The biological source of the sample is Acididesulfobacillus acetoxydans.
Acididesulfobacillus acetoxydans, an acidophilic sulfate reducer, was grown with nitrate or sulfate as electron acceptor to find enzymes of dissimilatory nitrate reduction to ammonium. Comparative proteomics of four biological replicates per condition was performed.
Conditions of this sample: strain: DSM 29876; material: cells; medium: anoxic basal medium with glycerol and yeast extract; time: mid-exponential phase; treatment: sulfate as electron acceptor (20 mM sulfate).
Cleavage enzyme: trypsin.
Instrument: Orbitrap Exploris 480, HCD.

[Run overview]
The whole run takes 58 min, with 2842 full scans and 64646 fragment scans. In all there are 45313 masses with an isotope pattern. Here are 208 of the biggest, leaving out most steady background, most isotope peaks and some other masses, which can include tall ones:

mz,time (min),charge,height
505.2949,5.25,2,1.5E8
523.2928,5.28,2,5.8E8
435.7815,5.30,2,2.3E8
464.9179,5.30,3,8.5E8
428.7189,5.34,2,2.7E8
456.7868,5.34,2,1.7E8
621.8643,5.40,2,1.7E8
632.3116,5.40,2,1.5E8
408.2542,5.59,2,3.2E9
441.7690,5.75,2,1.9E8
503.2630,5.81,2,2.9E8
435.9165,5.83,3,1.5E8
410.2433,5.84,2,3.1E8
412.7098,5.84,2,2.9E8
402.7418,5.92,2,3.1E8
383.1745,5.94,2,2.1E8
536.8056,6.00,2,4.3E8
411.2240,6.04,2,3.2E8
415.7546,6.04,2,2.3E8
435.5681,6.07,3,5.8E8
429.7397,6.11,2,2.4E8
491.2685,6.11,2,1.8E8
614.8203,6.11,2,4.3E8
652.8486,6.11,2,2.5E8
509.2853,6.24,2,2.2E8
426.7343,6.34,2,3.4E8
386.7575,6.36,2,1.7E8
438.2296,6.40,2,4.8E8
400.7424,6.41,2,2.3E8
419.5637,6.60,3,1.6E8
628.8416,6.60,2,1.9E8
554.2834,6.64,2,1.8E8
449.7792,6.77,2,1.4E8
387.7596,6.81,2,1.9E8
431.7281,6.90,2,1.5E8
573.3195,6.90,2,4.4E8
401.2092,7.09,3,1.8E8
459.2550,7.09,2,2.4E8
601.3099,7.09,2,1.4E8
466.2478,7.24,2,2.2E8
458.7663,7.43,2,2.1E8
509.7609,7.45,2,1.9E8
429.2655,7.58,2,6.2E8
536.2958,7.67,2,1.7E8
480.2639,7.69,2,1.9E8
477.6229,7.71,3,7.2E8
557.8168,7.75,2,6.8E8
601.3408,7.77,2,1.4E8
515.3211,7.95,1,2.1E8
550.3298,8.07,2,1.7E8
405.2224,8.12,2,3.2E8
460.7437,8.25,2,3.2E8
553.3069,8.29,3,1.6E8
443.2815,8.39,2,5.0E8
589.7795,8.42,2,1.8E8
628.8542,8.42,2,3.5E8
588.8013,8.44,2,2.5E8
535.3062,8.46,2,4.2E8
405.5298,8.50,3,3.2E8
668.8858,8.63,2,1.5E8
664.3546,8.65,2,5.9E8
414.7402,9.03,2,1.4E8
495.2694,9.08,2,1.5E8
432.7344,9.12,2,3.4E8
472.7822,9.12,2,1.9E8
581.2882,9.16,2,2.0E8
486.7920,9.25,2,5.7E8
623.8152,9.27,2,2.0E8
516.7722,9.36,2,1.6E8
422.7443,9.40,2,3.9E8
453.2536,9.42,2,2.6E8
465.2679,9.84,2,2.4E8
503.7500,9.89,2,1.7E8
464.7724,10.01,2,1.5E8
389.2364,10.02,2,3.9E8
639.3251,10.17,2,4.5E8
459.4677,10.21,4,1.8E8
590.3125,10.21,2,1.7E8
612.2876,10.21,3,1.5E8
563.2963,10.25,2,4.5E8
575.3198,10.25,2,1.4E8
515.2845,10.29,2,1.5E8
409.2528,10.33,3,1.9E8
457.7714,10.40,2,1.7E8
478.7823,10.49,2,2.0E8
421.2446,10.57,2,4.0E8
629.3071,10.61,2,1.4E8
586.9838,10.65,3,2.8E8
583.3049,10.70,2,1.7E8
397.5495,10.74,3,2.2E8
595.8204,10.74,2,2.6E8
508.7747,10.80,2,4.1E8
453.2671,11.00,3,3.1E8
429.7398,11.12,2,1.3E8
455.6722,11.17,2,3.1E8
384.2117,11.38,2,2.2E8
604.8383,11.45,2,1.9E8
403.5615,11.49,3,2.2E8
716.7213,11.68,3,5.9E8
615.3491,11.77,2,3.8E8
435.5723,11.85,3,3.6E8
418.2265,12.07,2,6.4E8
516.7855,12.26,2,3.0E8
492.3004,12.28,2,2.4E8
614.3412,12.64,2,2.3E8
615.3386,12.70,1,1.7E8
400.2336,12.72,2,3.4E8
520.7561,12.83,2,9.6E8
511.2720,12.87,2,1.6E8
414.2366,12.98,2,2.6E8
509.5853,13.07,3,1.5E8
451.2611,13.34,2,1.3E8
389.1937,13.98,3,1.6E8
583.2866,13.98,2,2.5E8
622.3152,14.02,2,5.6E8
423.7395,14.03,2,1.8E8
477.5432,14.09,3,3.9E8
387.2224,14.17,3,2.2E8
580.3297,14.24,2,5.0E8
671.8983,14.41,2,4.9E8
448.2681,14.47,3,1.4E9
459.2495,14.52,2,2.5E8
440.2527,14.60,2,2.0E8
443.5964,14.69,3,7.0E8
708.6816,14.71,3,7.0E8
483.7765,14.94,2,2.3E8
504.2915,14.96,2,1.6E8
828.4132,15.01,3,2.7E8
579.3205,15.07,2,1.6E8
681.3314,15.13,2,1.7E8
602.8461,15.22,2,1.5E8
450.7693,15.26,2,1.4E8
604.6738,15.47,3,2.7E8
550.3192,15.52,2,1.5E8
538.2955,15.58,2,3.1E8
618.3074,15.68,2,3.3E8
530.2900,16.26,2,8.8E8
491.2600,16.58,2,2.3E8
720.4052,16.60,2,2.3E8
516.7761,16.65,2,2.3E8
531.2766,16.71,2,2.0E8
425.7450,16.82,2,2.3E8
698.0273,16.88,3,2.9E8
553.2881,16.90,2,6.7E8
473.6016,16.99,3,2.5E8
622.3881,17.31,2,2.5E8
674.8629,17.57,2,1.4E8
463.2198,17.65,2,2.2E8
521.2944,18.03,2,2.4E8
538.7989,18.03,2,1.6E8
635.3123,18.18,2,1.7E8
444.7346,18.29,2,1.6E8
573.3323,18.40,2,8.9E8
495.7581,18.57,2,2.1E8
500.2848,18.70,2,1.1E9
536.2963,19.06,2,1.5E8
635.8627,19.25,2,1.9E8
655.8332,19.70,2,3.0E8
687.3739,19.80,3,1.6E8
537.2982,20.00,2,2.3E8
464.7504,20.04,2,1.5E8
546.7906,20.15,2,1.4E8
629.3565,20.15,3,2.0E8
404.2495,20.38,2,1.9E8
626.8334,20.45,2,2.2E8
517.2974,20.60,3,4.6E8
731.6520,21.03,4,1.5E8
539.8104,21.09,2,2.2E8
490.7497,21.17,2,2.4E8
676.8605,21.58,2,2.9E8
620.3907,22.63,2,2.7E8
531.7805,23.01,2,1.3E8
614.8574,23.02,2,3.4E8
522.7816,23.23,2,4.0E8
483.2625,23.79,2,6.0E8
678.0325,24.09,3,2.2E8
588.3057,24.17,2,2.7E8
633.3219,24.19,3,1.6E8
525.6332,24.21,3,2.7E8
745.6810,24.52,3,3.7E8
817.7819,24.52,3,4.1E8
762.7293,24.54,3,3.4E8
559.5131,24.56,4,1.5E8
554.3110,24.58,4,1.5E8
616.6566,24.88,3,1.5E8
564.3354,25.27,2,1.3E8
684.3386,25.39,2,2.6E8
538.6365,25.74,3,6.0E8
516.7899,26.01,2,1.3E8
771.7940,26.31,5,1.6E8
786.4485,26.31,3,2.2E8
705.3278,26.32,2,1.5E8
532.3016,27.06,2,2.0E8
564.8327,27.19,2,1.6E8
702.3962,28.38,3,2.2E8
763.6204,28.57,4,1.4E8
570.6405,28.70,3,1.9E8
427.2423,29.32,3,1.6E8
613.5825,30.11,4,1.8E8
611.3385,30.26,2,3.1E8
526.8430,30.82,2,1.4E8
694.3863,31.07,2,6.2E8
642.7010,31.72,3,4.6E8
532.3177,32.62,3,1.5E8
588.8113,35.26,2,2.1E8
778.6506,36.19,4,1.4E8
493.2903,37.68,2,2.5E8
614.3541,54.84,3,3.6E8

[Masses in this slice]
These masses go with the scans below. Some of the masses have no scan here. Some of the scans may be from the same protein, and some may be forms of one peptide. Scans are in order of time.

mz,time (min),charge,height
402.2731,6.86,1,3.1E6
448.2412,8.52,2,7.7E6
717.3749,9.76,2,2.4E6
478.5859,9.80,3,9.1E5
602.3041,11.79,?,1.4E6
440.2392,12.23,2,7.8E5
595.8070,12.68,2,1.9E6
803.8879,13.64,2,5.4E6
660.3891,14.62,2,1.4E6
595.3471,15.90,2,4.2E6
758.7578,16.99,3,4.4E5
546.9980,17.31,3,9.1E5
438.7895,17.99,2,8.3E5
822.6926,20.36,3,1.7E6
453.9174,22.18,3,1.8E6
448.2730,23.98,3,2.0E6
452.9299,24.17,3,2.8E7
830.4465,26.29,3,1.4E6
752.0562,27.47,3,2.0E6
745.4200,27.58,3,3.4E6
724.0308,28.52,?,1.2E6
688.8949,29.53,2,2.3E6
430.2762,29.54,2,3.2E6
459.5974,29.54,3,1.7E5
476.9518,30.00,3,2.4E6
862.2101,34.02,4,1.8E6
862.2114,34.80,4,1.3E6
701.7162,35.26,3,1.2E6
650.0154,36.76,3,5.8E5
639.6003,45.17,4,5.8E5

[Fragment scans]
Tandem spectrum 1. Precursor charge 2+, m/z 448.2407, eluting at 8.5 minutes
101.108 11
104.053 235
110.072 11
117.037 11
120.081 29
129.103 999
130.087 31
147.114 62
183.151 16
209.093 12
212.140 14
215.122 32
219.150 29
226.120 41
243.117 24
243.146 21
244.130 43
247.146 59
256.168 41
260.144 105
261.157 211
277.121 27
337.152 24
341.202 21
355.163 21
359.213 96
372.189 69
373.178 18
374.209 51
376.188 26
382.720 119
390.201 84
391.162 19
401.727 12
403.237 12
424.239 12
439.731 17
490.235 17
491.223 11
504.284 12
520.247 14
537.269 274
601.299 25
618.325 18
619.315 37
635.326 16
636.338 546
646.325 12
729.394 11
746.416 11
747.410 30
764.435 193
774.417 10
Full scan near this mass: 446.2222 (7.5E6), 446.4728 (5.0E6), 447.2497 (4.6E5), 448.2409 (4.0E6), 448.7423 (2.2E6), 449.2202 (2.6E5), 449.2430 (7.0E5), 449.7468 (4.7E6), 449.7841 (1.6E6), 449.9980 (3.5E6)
Fragment ions:
ion	m/z
y1 +K	147.114
y2 +N	261.157
y3 +E	390.201
y4 +F	537.269
y5 +V	636.338
y6 +K	764.435
y6++	382.720
b2 +MK	260.144
b3 +V	359.213
b5 +FE	635.326
y1-H2O	129.103
y1-NH3	130.087
y2-H2O	243.146
y2-NH3	244.130
y3-H2O	372.189
y3-NH3	373.178
y4-NH3	520.247
y5-H2O	618.325
y5-NH3	619.315
y6-H2O	746.416
y6-NH3	747.410
y6-NH3++	374.209
b2-NH3	243.117
b3-H2O	341.202
parent-NH3++	439.731
VF-CO internal	219.150
VF internal	247.146
FE internal	277.121
VFE internal	376.188
FEN internal	391.162
VFEN internal	490.235
KVFE internal	504.284
imm K	101.108
imm M	104.053
imm F	120.081
Assignment: MKVFENK, 0.99

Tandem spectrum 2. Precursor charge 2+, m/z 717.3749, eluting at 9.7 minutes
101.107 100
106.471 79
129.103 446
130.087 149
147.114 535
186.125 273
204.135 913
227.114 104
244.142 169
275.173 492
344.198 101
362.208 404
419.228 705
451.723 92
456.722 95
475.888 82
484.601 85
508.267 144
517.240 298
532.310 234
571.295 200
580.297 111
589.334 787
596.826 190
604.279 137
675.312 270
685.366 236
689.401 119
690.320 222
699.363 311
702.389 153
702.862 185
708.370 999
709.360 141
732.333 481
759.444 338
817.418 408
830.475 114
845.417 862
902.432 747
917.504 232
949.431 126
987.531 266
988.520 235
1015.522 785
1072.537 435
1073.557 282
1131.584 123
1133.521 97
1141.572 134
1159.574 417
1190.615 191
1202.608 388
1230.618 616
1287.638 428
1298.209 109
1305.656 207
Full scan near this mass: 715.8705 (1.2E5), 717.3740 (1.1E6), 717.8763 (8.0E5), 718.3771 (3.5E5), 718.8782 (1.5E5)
Fragment ions:
ion	m/z
y1 +K	147.114
y2 +G	204.135
y3 +A	275.173
y4 +S	362.208
y5 +G	419.228
y6 +L	532.310
y7 +G	589.334
y9 +GI	759.444
y10 +A	830.475
y11 +S	917.504
y14 +GSE	1190.615
b2 +SR	244.142
b5 +GSE	517.240
b6 +S	604.279
b7 +A	675.312
b8 +G	732.333
b9 +I	845.417
b10 +G	902.432
b10++	451.723
b11 +L	1015.522
b11++	508.267
b12 +G	1072.537
b13 +S	1159.574
b13++	580.297
b14 +A	1230.618
b15 +G	1287.638
y1-H2O	129.103
y1-NH3	130.087
y2-H2O	186.125
y4-H2O	344.198
b2-NH3	227.114
b13-H2O	1141.572
b13-H2O++	571.295
a9	817.418
a11	987.531
a13	1131.584
parent-H2O++	708.370
imm K	101.107
Assignment: SRGSESAGIGLGSAGK, 0.99

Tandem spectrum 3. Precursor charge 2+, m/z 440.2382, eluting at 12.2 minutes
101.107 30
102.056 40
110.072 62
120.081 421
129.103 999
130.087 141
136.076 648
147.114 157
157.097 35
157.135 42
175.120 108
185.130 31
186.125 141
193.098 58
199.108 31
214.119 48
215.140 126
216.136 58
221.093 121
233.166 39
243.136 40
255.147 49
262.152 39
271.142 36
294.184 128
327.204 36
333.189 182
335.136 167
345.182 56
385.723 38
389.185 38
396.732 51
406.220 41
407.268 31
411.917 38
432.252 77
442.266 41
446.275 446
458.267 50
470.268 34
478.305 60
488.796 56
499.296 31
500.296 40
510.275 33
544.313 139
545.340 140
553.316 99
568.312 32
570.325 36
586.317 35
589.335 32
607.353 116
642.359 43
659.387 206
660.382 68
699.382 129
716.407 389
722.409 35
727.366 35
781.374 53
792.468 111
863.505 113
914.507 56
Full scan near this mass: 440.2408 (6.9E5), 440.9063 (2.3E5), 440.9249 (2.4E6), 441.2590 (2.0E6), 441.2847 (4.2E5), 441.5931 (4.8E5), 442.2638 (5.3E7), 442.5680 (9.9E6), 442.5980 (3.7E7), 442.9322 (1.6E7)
Fragment ions:
ion	m/z
y1 +R	175.120
y2 +S	262.152
y3 +A	333.189
y4 +L	446.275
y5 +V	545.340
y6 +N	659.387
y7 +G	716.407
b2 +YG	221.093
b3 +N	335.136
y6-NH3	642.359
y7-NH3	699.382
a2	193.098
GNV internal	271.142
NVL internal	327.204
imm Y	136.076
Assignment: YGNVLASR, 0.99
Apparently also in the isolation window: SKELAGKEALFK [z=3] - y1 147.114, b2 216.136, y2 294.184, y3 407.268, y4 478.305, y7 792.468, y8 863.505

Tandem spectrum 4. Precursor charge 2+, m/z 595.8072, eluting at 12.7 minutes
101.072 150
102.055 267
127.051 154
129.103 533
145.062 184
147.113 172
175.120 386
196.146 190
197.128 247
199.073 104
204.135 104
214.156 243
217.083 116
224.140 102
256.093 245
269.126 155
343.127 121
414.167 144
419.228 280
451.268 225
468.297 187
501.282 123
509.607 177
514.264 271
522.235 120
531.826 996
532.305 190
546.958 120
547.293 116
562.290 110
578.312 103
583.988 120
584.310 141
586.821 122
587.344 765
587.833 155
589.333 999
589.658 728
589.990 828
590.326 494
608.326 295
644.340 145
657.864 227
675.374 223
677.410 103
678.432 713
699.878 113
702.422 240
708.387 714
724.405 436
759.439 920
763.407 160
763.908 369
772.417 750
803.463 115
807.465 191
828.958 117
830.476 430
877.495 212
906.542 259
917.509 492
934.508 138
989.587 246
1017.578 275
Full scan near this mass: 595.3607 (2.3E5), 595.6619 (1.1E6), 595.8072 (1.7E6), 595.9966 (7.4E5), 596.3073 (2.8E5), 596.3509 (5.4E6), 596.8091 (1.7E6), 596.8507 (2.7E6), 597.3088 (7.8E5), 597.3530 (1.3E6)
Against scan 2, the neutral mass is about 243.14 Da lighter. The peaks in common include scan 2's y1, y2, y5, y7, y9, y10 and y11.
Fragment ions:
ion	m/z
y1 +K	147.113
y2 +G	204.135
y5 +GSA	419.228
y7 +GL	589.333
y8 +I	702.422
y9 +G	759.439
y10 +A	830.476
y11 +S	917.509
b2 +GS	145.062
y1-H2O	129.103
b2-H2O	127.051
b3-H2O	256.093
b4-H2O	343.127
b5-H2O	414.167
imm E	102.055
Assignment: GSESAGIGLGSAGK, 0.99
Apparently also in the isolation window: ERVEPLPPVR [z=2] - y1 175.120, y4 468.297, b4 514.264, y6 678.432, b6 724.405, y8 906.542, b9 1017.578

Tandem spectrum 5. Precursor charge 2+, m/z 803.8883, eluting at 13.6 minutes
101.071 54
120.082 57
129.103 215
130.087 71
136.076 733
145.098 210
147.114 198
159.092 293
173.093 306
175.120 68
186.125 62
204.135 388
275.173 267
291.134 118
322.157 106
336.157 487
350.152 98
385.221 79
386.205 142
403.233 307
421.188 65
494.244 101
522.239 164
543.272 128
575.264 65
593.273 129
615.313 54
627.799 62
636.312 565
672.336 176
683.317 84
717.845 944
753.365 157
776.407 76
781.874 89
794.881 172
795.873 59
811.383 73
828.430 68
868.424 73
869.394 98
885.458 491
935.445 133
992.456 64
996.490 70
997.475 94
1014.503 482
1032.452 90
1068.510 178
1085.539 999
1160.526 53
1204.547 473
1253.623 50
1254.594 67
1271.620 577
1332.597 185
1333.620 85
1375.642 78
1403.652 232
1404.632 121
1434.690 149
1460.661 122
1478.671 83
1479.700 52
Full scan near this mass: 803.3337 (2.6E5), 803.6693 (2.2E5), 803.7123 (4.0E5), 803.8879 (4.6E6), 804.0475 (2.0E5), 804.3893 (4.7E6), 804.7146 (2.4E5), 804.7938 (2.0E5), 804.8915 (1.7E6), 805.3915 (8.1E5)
Fragment ions:
ion	m/z
y1 +K	147.114
y2 +G	204.135
y3 +A	275.173
y4 +Q	403.233
y6 +PD	615.313
y7 +G	672.336
y8 +R	828.430
y9 +G	885.458
y10 +E	1014.503
y11 +A	1085.539
y11++	543.272
y12 +W	1271.620
y12++	636.312
y13 +Y	1434.690
y13++	717.845
y14++ +A	753.365
b2 +TA	173.093
b3 +Y	336.157
b4 +W	522.239
b5 +A	593.273
b8 +EGR	935.445
b9 +G	992.456
b11 +PD	1204.547
b12 +Q	1332.597
b13 +A	1403.652
b14 +G	1460.661
y1-H2O	129.103
y1-NH3	130.087
y2-H2O	186.125
y4-H2O	385.221
y4-NH3	386.205
y9-NH3	868.424
y10-H2O	996.490
y10-NH3	997.475
y11-NH3	1068.510
y12-H2O	1253.623
y12-NH3	1254.594
y12-NH3++	627.799
b5-H2O	575.264
a2	145.098
a4	494.244
a13	1375.642
parent-H2O++	794.881
YW-CO internal	322.157
YW internal	350.152
AYW internal	421.188
imm Q	101.071
imm Y	136.076
imm W	159.092
Assignment: TAYWAEGRGPDQAGK, 0.99

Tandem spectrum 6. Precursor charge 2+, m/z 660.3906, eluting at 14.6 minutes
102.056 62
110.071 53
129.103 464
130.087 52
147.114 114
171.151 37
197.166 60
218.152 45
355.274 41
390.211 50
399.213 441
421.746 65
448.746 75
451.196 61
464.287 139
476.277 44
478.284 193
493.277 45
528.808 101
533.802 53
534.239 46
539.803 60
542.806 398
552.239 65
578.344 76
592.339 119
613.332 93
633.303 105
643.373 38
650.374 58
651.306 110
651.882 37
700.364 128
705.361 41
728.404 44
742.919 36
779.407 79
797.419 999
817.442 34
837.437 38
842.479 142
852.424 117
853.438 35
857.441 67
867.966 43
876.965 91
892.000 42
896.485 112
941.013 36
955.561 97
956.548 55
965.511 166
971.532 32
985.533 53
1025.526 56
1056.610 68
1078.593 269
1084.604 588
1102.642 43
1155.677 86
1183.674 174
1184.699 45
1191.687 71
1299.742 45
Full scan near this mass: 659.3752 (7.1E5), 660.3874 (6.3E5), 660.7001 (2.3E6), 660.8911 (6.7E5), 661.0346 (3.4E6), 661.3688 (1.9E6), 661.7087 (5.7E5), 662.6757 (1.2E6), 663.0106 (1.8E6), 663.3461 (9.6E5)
Fragment ions:
ion	m/z
y1 +K	147.114
y2 +A	218.152
y6	705.361
y7 +F	852.424
y8 +I	965.511
y9 +I	1078.593
y9++	539.803
y10 +I	1191.687
b3 +KII	355.274
b9	1102.642
y1-H2O	129.103
y1-NH3	130.087
b8-NH3	956.548
b9-H2O++	542.806
b10-H2O	1155.677
b10-H2O++	578.344
parent-NH3++	651.882
imm E	102.056
Assignment: KIIIFSRDEAK, 0.99

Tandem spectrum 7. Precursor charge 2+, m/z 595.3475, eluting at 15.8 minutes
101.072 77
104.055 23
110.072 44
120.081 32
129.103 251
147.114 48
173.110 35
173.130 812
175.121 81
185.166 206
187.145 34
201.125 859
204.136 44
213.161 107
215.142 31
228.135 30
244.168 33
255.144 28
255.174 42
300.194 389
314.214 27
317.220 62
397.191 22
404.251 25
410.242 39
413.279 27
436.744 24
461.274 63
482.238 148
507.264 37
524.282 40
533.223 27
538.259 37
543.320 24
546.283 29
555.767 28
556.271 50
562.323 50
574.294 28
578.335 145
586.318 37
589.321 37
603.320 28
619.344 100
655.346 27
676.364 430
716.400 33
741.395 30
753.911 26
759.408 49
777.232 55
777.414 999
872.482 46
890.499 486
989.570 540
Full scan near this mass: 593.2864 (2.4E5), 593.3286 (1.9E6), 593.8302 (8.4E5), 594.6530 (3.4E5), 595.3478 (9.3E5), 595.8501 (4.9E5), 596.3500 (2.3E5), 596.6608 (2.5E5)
Fragment ions:
ion	m/z
y1 +K	147.114
y2 +G	204.136
y3 +L	317.220
y4 +S	404.251
y5 +G	461.274
y6 +T	562.323
y7 +G	619.344
y8 +G	676.364
y9 +T	777.414
y10 +I	890.499
y11 +V	989.570
b2 +TV	201.125
b3 +V	300.194
b4 +I	413.279
y1-H2O	129.103
y9-H2O	759.408
y10-H2O	872.482
y10-H2O++	436.744
a2	173.130
VI-CO internal	185.166
IT-CO internal	187.145
VI internal	213.161
IT internal	215.142
Assignment: TVVITGGTGSLGK, 0.99

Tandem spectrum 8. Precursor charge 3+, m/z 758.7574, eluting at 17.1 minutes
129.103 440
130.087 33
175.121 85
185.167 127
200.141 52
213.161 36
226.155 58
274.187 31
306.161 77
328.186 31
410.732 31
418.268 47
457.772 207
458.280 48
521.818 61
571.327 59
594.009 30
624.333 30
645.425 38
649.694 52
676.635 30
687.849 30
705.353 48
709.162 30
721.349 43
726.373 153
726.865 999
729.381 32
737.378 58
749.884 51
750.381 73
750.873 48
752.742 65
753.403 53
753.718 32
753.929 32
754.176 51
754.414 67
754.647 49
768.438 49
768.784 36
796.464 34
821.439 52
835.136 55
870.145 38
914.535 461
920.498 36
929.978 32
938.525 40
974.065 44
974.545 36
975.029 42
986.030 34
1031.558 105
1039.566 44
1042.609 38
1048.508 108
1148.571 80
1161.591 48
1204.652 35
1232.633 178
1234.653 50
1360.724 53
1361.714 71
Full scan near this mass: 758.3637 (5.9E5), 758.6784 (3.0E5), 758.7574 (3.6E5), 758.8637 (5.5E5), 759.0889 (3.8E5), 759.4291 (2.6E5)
Fragment ions:
ion	m/z
y4	418.268
y6 +KV	645.425
y9 +PGD	914.535
y9++	457.772
y10++ +K	521.818
y18++	938.525
y19+++ +A	649.694
y20++ +D	1031.558
b2 +VL	213.161
b3 +D	328.186
b10	1048.508
b11 +L	1161.591
b12 +A	1232.633
b13 +K	1360.724
b14++ +P	729.381
y1-H2O	129.103
y1-NH3	130.087
b18-NH3++	920.498
a2	185.167
parent-H2O+++	752.742
Assignment: VLDAGYRTGDLAKPGDKVLGTK, 0.90

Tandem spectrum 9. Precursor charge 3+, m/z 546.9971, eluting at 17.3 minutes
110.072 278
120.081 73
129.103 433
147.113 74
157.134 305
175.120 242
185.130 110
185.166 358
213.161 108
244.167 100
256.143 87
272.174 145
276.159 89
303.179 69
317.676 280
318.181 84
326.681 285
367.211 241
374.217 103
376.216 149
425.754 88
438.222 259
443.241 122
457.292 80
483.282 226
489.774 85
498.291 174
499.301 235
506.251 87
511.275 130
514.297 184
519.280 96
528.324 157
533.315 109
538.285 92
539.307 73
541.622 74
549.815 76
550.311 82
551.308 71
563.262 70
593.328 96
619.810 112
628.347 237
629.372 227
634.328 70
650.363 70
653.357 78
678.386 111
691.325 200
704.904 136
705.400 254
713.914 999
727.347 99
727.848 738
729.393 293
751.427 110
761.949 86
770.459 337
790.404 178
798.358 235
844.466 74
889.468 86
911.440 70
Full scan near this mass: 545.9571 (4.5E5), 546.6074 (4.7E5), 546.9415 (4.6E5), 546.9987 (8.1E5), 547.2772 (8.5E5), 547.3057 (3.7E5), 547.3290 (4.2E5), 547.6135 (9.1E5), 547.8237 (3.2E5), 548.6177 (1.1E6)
Fragment ions:
ion	m/z
y1 +K	147.113
y2 +P	244.167
y4 +GR	457.292
y5 +A	528.324
y6 +T	629.372
y8 +SQ	844.466
y12++	678.386
y13++ +A	713.914
y14++ +L	770.459
b2 +VL	213.161
y1-H2O	129.103
y13-H2O++	704.904
y13-NH3++	705.400
y14-NH3++	761.949
a2	185.166
Assignment: VLAERLLSQTAGRPK, 0.99
Apparently also in the isolation window: RGSHITVVVGDKKED [z=3] - b4 438.222, y4 519.280, b5 551.308, y6 691.325, b7 751.427, y8 889.468

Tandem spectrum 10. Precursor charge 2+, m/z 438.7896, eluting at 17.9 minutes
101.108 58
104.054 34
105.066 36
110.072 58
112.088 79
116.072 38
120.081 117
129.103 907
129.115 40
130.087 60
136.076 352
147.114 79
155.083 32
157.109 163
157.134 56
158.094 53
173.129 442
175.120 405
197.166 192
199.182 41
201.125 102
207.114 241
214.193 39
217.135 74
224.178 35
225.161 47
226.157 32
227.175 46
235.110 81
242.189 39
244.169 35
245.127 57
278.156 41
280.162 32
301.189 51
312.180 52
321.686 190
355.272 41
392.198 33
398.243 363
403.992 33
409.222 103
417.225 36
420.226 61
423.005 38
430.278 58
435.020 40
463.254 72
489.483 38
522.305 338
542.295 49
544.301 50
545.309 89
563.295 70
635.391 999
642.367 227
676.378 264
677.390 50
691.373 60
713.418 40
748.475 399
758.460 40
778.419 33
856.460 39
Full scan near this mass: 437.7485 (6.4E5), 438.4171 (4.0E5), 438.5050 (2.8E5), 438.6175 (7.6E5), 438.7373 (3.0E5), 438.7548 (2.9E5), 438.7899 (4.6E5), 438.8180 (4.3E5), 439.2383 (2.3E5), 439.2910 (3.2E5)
Against scan 6, this peptide measures about 443.20 Da lighter. Recurring here: scan 6's b3. Shifted by that mass: scan 6's y7 to 409.222 (y3 here), y8 to 522.305 (y4 here), y9 to 635.391 (y5 here), y10 to 748.475 (y6 here).
Fragment ions:
ion	m/z
y1 +R	175.120
y3 +FS	409.222
y4 +I	522.305
y5 +I	635.391
y6 +I	748.475
b2 +KI	242.189
b3 +I	355.272
y1-H2O	157.109
y1-NH3	158.094
y2-NH3	245.127
y3-NH3	392.198
b2-H2O	224.178
b2-NH3	225.161
a1	101.108
a2	214.193
parent-NH3++	430.278
imm R-NH3	112.088
imm F	120.081
imm R	129.115
Assignment: KIIIFSR, 0.99

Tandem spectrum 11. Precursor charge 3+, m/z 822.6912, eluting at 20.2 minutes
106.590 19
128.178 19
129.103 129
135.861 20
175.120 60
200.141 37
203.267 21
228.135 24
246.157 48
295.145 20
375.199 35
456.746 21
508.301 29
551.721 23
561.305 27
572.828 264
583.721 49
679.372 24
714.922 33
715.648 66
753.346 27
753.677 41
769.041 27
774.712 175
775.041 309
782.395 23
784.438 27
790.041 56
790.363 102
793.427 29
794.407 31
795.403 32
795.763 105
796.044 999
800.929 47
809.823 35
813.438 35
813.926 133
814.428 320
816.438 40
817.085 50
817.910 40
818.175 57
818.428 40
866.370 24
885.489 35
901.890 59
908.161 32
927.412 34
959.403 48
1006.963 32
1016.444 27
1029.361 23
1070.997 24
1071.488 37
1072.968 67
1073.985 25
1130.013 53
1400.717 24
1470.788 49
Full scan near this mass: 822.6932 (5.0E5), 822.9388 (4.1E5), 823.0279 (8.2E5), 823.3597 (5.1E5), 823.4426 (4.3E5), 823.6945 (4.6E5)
Fragment ions: none made
Assignment: no confident match

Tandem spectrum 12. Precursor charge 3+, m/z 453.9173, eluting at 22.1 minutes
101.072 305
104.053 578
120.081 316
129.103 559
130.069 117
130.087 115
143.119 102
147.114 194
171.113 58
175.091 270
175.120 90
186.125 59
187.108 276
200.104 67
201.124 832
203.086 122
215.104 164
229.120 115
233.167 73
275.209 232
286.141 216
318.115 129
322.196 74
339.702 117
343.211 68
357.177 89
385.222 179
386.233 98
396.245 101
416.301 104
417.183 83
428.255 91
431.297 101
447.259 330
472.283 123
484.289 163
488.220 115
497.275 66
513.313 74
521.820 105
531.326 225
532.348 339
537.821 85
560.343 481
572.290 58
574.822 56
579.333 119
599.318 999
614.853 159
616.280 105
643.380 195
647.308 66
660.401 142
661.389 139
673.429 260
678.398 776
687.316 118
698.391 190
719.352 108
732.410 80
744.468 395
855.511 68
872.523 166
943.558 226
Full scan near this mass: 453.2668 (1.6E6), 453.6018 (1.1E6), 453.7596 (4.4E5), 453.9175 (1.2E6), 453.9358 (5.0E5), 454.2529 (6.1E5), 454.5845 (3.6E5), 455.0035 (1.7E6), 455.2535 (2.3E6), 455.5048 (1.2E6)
Fragment ions:
ion	m/z
y1 +K	147.114
y2 +K	275.209
y4 +GD	447.259
y5 +I	560.343
y6 +L	673.429
y7 +A	744.468
y8 +Q	872.523
y9 +A	943.558
y9++	472.283
y10++ +V	521.820
y11++ +D	579.333
y12++ +A	614.853
b2 +MA	203.086
b3 +D	318.115
b4 +V	417.183
b5 +A	488.220
b6 +Q	616.280
b7 +A	687.316
y1-H2O	129.103
y1-NH3	130.087
y3-NH3++	187.108
y8-NH3++	428.255
a2	175.091
ADV internal	286.141
ADVA internal	357.177
imm Q	101.072
imm M	104.053
Assignment: MADVAQALIGDKK, 0.99
Apparently also in the isolation window: RIDVDVQTGKVK [z=3] - b3 385.222, b4 484.289, y5 532.348, b5 599.318, b6 698.391

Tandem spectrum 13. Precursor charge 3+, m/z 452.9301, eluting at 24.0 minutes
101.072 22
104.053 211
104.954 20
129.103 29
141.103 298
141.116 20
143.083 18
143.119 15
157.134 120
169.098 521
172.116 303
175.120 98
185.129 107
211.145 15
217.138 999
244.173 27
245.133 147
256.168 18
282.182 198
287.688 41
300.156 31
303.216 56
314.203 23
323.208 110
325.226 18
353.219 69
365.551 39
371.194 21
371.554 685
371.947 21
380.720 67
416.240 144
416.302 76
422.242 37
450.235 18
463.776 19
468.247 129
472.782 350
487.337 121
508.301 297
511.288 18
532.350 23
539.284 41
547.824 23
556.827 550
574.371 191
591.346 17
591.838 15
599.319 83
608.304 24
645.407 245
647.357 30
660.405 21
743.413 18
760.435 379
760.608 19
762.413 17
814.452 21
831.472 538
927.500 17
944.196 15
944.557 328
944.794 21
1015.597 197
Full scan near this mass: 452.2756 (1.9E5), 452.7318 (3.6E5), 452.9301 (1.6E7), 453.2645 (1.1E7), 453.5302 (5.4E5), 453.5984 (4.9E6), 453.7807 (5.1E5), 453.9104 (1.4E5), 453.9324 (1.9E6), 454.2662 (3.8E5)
Fragment ions:
ion	m/z
y1 +R	175.120
y2 +K	303.216
y3 +L	416.302
y4 +A	487.337
y4++	244.173
y5 +S	574.371
y5++	287.688
y6 +A	645.407
y6++	323.208
y7 +D	760.435
y7++	380.720
y8 +A	831.472
y8++	416.240
y9 +L	944.557
y9++	472.782
y10 +A	1015.597
y10++	508.301
y11++ +P	556.827
y11+++	371.554
b2 +ML	245.133
b12++	591.838
y6-H2O++	314.203
y7-NH3	743.413
y8-NH3	814.452
y9-H2O++	463.776
y11-H2O++	547.824
a2	217.138
PA-CO internal	141.103
AL-CO internal	157.134
PA internal	169.098
AL internal	185.129
LP internal	211.145
ALA internal	256.168
LPA internal	282.182
LAD internal	300.156
PALA internal	353.219
ALAD internal	371.194
PALAD internal	468.247
PALADA internal	539.284
imm M	104.053
Assignment: MLPALADASALKR, 0.99
Apparently also in the isolation window: RIDVDVQTGKVK [z=3] - y5 532.350, b5 599.319, y6 660.405, b8 927.500

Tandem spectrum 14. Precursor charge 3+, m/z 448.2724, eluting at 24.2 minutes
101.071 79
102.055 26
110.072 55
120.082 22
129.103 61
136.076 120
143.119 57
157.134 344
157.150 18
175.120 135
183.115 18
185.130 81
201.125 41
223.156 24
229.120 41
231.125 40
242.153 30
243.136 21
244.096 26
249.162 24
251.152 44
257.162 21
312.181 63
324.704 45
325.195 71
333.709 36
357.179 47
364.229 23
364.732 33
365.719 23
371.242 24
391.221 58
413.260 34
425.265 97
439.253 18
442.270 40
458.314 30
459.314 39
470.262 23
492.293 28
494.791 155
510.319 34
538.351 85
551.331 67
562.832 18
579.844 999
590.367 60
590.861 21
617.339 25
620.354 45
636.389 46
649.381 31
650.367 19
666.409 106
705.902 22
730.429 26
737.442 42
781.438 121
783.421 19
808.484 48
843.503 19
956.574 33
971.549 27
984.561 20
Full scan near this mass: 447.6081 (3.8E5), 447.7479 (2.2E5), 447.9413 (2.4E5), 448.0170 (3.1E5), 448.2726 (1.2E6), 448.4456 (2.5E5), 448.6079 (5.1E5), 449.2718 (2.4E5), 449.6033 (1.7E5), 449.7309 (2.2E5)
Fragment ions:
ion	m/z
y1 +R	175.120
y3 +PV	371.242
y7++	413.260
y8++ +Y	494.791
y9++ +L	551.331
y10++ +G	579.844
y11++ +L	636.389
b2 +AL	185.130
b3 +G	242.153
y2-NH3	257.162
y4-NH3	510.319
y6-NH3	737.442
y7-NH3	808.484
y8-NH3	971.549
a2	157.134
parent-H2O+++	442.270
imm Y	136.076
Assignment: ALGLYANIRPVR, 0.99

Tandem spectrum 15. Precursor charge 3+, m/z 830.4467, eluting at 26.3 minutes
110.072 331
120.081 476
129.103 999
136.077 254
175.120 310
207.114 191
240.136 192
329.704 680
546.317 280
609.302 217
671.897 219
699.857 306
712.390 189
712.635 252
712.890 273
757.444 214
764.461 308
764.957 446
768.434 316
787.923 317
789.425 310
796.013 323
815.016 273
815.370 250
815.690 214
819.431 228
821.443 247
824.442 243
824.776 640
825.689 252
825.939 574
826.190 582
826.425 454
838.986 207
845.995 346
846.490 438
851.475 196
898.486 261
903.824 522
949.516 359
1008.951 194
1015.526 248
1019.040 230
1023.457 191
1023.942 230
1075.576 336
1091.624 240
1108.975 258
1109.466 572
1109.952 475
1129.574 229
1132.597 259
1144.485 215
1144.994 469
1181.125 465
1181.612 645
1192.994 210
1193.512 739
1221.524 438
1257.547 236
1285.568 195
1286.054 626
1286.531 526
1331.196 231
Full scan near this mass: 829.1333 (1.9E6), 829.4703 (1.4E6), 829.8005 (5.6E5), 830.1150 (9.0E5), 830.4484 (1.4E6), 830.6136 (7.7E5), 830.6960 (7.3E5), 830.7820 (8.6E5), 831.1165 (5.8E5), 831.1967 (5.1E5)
Fragment ions:
ion	m/z
y1 +R	175.120
y6	789.425
y8 +PE	1015.526
y10 +GG	1129.574
y13++ +PTA	699.857
y21++	1132.597
y22++ +P	1181.125
b10	1091.624
b10++	546.317
y16-NH3++	825.939
b21-H2O++	1075.576
parent-H2O+++	824.442
parent-NH3+++	824.776
imm F	120.081
Assignment: KPDLPDRGLVPTAGGPEPQLEFR, 0.90

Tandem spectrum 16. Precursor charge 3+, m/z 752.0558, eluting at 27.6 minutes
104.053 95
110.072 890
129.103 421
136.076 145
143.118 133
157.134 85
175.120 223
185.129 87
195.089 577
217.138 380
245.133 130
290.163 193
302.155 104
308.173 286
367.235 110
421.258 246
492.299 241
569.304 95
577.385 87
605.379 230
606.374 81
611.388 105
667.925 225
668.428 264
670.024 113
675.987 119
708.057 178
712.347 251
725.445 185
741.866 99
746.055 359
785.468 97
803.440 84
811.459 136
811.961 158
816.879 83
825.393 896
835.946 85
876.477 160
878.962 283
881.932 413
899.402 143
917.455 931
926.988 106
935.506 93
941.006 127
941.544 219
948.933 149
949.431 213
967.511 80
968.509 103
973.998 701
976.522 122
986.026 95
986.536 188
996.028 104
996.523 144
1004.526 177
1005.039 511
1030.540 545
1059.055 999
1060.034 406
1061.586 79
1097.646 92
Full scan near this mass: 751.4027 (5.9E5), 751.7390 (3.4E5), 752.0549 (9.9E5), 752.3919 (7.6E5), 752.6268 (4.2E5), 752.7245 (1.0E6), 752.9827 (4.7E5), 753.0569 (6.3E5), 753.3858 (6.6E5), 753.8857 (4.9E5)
Fragment ions:
ion	m/z
y1 +R	175.120
y12++	712.347
y14++ +PE	825.393
y15++ +L	881.932
y16++ +A	917.455
y17++ +L	973.998
y18++ +L	1030.540
y19++ +G	1059.055
b2 +HG	195.089
b3 +L	308.173
b4 +L	421.258
b5 +A	492.299
b6 +L	605.379
y14-NH3++	816.879
b3-H2O	290.163
a6	577.385
parent-H2O+++	746.055
LA-CO internal	157.134
LA internal	185.129
ML-CO internal	217.138
ML internal	245.133
imm M	104.053
imm H	110.072
Assignment: HGLLALPEGFNRGQESEMLR, 0.90

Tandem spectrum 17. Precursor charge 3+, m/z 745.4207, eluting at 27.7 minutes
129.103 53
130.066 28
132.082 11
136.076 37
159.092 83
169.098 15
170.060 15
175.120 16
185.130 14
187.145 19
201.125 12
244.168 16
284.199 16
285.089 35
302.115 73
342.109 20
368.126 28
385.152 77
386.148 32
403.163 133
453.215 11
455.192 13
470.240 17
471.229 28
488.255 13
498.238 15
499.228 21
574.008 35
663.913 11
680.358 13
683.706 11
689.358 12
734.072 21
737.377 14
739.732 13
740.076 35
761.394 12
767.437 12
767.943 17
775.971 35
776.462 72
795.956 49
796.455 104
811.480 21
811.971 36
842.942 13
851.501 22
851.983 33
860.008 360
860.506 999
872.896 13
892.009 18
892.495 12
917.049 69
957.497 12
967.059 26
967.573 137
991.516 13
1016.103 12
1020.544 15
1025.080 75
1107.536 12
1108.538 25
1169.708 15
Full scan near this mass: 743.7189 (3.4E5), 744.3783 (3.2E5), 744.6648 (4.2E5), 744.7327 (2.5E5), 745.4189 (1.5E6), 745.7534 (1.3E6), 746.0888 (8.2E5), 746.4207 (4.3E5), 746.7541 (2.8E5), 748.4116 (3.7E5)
Fragment ions:
ion	m/z
y14++	775.971
y15++ +A	811.480
y16++ +P	860.008
y18++ +TL	967.059
b2 +WD	302.115
b3 +T	403.163
y1-H2O	129.103
y14-NH3++	767.437
y16-NH3++	851.501
b3-H2O	385.152
b4-H2O	498.238
b18-H2O++	957.497
parent-NH3+++	739.732
LLG internal	284.199
imm W	159.092
y14-NH3++ isotope	767.943
Assignment: WDTLPAPERPETAALLGLRK, 0.60

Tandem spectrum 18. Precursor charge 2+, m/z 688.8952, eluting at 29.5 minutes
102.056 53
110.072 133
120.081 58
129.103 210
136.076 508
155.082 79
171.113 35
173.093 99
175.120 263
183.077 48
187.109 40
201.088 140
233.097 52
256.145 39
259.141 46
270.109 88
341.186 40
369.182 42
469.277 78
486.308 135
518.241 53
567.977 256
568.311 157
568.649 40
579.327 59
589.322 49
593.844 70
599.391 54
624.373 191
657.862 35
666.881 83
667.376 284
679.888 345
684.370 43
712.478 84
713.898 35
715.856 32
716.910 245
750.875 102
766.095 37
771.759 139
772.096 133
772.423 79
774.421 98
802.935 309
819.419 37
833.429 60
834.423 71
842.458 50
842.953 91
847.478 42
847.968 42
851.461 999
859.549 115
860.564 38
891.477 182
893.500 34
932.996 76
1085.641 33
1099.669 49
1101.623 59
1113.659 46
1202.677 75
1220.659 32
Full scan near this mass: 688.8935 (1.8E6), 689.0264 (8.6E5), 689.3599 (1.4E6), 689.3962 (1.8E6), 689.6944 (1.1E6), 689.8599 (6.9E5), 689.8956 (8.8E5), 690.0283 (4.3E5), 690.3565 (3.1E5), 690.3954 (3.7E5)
Fragment ions:
ion	m/z
y1 +R	175.120
y4 +PLT	486.308
y5 +L	599.391
y6 +L	712.478
y7 +F	859.549
y10++ +MTR	624.373
b4	518.241
b7 +FLL	891.477
b9 +PL	1101.623
b10 +T	1202.677
y2-NH3	259.141
y4-NH3	469.277
y9-NH3	1099.669
a1	102.056
a2	233.097
parent-H2O++	679.888
imm F	120.081
Assignment: EMTRFLLPLTR, 0.99

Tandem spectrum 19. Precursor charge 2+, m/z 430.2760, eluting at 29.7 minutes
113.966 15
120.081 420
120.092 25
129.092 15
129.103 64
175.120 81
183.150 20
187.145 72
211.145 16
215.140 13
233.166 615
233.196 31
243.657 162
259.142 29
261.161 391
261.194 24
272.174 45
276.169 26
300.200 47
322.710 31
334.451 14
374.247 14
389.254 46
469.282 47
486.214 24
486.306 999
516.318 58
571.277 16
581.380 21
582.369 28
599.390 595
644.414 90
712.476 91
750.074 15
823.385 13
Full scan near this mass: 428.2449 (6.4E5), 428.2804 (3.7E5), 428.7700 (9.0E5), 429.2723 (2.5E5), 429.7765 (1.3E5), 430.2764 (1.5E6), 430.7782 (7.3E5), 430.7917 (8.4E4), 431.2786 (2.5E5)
Relative to scan 18, the neutral mass is about 517.24 Da lighter. Recurring here: that scan's y1, y4, y5 and y6. Moved by the same mass: that scan's b7 to 374.247 (b3 here).
Fragment ions:
ion	m/z
y1 +R	175.120
y2 +T	276.169
y3 +L	389.254
y4 +P	486.306
y4++	243.657
y5 +L	599.390
y5++	300.200
y6 +L	712.476
b2 +FL	261.161
b3 +L	374.247
y2-NH3	259.142
y4-NH3	469.282
y5-H2O	581.380
y5-NH3	582.369
a2	233.166
LP-CO internal	183.150
LT-CO internal	187.145
LP internal	211.145
LT internal	215.140
imm F	120.081
Assignment: FLLPLTR, 0.99

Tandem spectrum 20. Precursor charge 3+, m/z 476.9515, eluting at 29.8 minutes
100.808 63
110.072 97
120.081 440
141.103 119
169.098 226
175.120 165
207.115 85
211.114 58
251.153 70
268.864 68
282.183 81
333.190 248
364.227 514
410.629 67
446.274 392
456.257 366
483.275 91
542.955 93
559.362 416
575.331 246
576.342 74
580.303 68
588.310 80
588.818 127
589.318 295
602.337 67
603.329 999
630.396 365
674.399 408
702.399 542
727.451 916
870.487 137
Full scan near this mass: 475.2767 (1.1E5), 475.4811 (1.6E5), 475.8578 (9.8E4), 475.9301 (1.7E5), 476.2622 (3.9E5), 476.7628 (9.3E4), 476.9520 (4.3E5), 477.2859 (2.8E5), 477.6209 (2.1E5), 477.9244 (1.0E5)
Fragment ions:
ion	m/z
y1 +R	175.120
y3 +SA	333.190
y4 +L	446.274
y5 +I	559.362
y6 +A	630.396
y7 +P	727.451
y7++	364.227
b4	456.257
b5 +F	603.329
b6 +V	702.399
b8 +PA	870.487
a5	575.331
a6	674.399
PA-CO internal	141.103
PA internal	169.098
PAI internal	282.183
imm F	120.081
Assignment: RGEIFVPAILSAR, 0.99

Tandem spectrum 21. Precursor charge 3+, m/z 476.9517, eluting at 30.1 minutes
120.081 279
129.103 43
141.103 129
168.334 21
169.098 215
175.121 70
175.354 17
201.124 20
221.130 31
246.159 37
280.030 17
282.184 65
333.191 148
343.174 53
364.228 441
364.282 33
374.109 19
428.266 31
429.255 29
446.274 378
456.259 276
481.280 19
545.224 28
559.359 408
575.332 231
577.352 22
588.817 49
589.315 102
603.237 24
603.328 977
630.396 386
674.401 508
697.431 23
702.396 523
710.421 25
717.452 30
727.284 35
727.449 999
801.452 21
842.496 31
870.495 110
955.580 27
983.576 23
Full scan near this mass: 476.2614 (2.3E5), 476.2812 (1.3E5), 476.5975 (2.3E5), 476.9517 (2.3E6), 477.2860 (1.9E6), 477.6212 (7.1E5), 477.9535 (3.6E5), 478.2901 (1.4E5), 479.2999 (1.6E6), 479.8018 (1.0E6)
The same precursor as scan 20 and at about the same time. Shared peaks include scan 20's b8, y1, y3, y4, y5, y6, y7 and y7++.
Fragment ions:
ion	m/z
y1 +R	175.121
y2 +A	246.159
y3 +S	333.191
y4 +L	446.274
y5 +I	559.359
y6 +A	630.396
y7 +P	727.449
y7++	364.228
b3 +RGE	343.174
b4 +I	456.259
b5 +F	603.328
b6 +V	702.396
b8 +PA	870.495
b9 +I	983.576
y4-H2O	428.266
y7-NH3	710.421
y9-H2O	955.580
a5	575.332
a6	674.401
a8	842.496
PA-CO internal	141.103
PA internal	169.098
LS internal	201.124
PAI internal	282.184
imm F	120.081
Assignment: RGEIFVPAILSAR, 0.99

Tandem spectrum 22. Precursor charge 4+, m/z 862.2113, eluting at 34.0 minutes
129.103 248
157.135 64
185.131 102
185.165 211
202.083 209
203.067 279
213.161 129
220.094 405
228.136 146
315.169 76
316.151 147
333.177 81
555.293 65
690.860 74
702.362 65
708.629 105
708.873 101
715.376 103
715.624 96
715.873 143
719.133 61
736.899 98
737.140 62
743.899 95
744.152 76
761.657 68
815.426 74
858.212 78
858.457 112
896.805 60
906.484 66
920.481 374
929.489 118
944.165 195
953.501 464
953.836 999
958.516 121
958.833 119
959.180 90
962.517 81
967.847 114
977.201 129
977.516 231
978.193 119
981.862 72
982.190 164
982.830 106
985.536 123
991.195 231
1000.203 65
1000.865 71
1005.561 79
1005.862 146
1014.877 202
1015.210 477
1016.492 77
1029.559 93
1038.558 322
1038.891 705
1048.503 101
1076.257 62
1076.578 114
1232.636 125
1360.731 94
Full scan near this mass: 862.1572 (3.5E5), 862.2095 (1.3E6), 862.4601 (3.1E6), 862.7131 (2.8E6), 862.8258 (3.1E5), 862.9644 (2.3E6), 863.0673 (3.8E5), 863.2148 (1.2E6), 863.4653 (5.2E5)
Against scan 8, the neutral mass is about 1171.57 Da heavier. The peaks in common include that scan's b2, b10, b12 and b13.
Fragment ions:
ion	m/z
y2 +NS	220.094
y3 +L	333.177
b2 +VL	213.161
b10	1048.503
b12 +LA	1232.636
b13 +K	1360.731
b16++ +PGD	815.426
b19++ +KVL	985.536
b25+++	858.457
b26+++ +D	896.805
b27+++ +A	920.481
b28+++ +V	953.501
b29+++ +L	991.195
b30+++ +A	1014.877
b31+++ +A	1038.558
b32+++ +L	1076.257
y2-H2O	202.083
y2-NH3	203.067
y3-H2O	315.169
y3-NH3	316.151
a2	185.165
b28+++ isotope	953.836
b30+++ isotope	1015.210
b31+++ isotope	1038.891
Assignment: VLDAGYRTGDLAKPGDKVLGTKEMGDAVLAALNS, 0.90

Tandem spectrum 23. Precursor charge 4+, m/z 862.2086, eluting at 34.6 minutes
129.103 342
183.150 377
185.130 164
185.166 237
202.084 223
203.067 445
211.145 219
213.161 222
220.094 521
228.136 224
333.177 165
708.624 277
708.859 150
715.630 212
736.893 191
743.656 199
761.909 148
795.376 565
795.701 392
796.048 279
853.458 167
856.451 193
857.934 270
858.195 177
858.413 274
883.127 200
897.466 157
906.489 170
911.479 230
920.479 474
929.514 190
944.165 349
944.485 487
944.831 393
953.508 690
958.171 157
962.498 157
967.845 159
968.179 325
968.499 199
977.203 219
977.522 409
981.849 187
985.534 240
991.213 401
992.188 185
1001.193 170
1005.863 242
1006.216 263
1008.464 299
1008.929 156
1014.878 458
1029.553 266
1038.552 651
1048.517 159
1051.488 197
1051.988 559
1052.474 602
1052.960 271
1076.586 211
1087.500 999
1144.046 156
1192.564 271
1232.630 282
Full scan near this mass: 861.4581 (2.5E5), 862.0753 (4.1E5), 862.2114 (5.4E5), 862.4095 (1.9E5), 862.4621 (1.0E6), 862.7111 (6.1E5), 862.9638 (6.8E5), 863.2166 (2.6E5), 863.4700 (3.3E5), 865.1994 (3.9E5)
Same precursor as scan 22. Recurring here: scan 22's b19++, b27+++, b28+++, b29+++, b30+++, b31+++, y2 and y3.
Fragment ions:
ion	m/z
y2 +NS	220.094
y3 +L	333.177
b2 +VL	213.161
b10	1048.517
b12 +LA	1232.630
b19++	985.534
b27+++	920.479
b28+++ +V	953.508
b29+++ +L	991.213
b30+++ +A	1014.878
b31+++ +A	1038.552
y2-H2O	202.084
y2-NH3	203.067
y9-NH3	856.451
a2	185.166
Assignment: VLDAGYRTGDLAKPGDKVLGTKEMGDAVLAALNS, 0.90

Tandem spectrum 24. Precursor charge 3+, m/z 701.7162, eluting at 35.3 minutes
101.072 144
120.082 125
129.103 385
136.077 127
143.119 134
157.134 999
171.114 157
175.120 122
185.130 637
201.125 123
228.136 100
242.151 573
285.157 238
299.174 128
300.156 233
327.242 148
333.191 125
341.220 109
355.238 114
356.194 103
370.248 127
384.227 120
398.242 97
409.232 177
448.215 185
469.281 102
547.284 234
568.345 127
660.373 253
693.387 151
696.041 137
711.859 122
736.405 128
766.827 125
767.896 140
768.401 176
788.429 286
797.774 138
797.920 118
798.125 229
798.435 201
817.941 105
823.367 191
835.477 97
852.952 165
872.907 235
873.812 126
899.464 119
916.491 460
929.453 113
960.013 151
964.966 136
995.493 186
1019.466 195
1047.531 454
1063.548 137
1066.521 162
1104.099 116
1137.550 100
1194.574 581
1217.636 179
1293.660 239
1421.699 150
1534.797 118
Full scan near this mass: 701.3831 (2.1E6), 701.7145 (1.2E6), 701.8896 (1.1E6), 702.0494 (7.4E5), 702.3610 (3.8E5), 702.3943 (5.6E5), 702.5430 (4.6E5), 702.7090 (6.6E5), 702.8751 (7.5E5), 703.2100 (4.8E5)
Fragment ions:
ion	m/z
y1 +R	175.120
y18++	960.013
b2 +AI	185.130
b3 +G	242.151
b4 +V	341.220
b5 +G	398.242
b7 +YV	660.373
a2	157.134
a5	370.248
parent-NH3+++	696.041
imm Y	136.077
Assignment: AIGVGYVGISLDGLREVNDR, 0.90
Apparently also in the isolation window: LAGGVAVIQVGAATETEMKEK [z=3] - b4 299.174, b6 469.281, b7 568.345, y9 1066.521, y10 1137.550, y11 1194.574, y13 1421.699, y14 1534.797

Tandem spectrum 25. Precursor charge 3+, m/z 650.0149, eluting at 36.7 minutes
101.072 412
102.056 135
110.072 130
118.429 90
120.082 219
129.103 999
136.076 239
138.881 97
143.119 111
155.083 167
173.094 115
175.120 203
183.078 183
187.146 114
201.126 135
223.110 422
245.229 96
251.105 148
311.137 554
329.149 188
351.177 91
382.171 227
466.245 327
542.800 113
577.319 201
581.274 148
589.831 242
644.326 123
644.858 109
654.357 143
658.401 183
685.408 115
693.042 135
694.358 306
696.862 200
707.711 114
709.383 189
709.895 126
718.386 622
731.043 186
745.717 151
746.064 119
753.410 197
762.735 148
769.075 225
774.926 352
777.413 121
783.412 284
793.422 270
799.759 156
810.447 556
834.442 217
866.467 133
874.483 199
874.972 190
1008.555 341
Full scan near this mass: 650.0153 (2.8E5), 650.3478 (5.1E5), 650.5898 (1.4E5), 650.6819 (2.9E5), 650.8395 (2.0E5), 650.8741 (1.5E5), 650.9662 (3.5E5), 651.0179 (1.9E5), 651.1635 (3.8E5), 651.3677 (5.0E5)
Fragment ions:
ion	m/z
y1 +R	175.120
y4 +AGY	466.245
y5 +D	581.274
y6 +L	694.358
y7 +V	793.422
y9 +SK	1008.555
y11++ +AV	589.831
y13++ +EQ	718.386
y14++ +I	774.926
y15++ +A	810.447
y16++ +Q	874.483
b3 +EAQ	329.149
b15++	777.413
y12-H2O++	644.858
y13-H2O++	709.383
b2-H2O	183.078
b3-H2O	311.137
b4-H2O	382.171
a1	102.056
a2	173.094
imm Q	101.072
imm Y	136.076
Assignment: EAQAIEQAVSKVLDAGYR, 0.99

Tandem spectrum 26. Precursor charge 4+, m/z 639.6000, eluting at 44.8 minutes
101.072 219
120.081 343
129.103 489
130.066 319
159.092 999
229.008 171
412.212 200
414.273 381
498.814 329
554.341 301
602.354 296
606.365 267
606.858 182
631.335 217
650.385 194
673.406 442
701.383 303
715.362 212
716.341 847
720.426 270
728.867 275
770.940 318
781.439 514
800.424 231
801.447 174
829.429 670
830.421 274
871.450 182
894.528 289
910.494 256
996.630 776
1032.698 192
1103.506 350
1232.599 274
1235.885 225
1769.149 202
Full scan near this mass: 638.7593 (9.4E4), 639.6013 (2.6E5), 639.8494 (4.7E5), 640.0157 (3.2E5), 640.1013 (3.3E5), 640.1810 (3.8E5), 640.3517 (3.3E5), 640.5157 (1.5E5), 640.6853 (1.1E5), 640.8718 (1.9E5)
Fragment ions:
ion	m/z
y6	673.406
y9 +PIL	996.630
y9++	498.814
y11++ +SQ	606.365
y13++ +DL	720.426
y14++ +T	770.940
b6	716.341
b7 +I	829.429
y10-NH3++	554.341
imm Q	101.072
imm F	120.081
imm W	159.092
Assignment: ERPFGEIWTDLSQPILAGLKER, 0.90

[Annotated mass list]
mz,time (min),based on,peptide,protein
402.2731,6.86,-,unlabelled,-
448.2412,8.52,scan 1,MKVFENK,Polysaccharide biosynthesis protein (A0A8S0W239)
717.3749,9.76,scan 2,SRGSESAGIGLGSAGK,Polysaccharide biosynthesis protein (A0A8S0W239)
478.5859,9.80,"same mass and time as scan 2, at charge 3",SRGSESAGIGLGSAGK,Polysaccharide biosynthesis protein (A0A8S0W239)
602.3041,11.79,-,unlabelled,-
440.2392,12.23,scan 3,YGNVLASR,Polysaccharide biosynthesis protein (A0A8S0W239)
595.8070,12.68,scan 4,GSESAGIGLGSAGK,Polysaccharide biosynthesis protein (A0A8S0W239)
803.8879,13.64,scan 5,TAYWAEGRGPDQAGK,Polysaccharide biosynthesis protein (A0A8S0W239)
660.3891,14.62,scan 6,KIIIFSRDEAK,Polysaccharide biosynthesis protein (A0A8S0W239)
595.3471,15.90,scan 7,TVVITGGTGSLGK,Polysaccharide biosynthesis protein (A0A8S0W239)
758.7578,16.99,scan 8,VLDAGYRTGDLAKPGDKVLGTK,leuB
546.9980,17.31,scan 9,VLAERLLSQTAGRPK,Polysaccharide biosynthesis protein (A0A8S0W239)
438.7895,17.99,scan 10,KIIIFSR,Polysaccharide biosynthesis protein (A0A8S0W239)
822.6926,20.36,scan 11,unlabelled,-
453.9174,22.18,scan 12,MADVAQALIGDKK,Polysaccharide biosynthesis protein (A0A8S0W239)
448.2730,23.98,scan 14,ALGLYANIRPVR,leuB
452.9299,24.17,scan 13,MLPALADASALKR,leuB
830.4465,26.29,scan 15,KPDLPDRGLVPTAGGPEPQLEFR,Polysaccharide biosynthesis protein (A0A8S0W239)
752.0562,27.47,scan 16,HGLLALPEGFNRGQESEMLR,Polysaccharide biosynthesis protein (A0A8S0W239)
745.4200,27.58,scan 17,WDTLPAPERPETAALLGLRK (uncertain),"leuB, if the peptide is right"
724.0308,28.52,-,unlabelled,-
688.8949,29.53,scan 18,EMTRFLLPLTR,Polysaccharide biosynthesis protein (A0A8S0W239)
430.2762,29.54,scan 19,FLLPLTR,Polysaccharide biosynthesis protein (A0A8S0W239)
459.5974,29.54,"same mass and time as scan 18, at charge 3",EMTRFLLPLTR,Polysaccharide biosynthesis protein (A0A8S0W239)
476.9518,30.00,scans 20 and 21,RGEIFVPAILSAR,Polysaccharide biosynthesis protein (A0A8S0W239)
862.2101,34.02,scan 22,VLDAGYRTGDLAKPGDKVLGTKEMGDAVLAALNS,leuB
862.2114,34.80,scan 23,VLDAGYRTGDLAKPGDKVLGTKEMGDAVLAALNS,leuB
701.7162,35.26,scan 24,AIGVGYVGISLDGLREVNDR,Mycofactocin maturase MftC (A0A8S0WYZ7)
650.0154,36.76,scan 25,EAQAIEQAVSKVLDAGYR,leuB
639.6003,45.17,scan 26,ERPFGEIWTDLSQPILAGLKER,Mycofactocin maturase MftC (A0A8S0WYZ7)

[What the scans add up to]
- Scans 1, 2, 3, 4, 5, 6, 7, 9, 10, 12, 15, 16, 18, 19, 20 and 21: 15 peptides of Polysaccharide biosynthesis protein (DEACI_0991, A0A8S0W239). These scans cover residues 1-46, 52-66, 72-87, 95-117, 224-231, 254-264, 278-303 and 379-398 of its 398 residues.
- Scans 8, 13, 14, 22, 23 and 25: 5 peptides of 3-isopropylmalate dehydrogenase (leuB, A0A8S0W8A3). These scans cover residues 98-122 and 310-354 of its 354 residues. Scan 17 may belong here too.
- Scans 24 and 26: 2 peptides of Mycofactocin maturase MftC (DEACI_2419, A0A8S0WYZ7). These scans cover residues 133-152 and 321-342 of its 399 residues.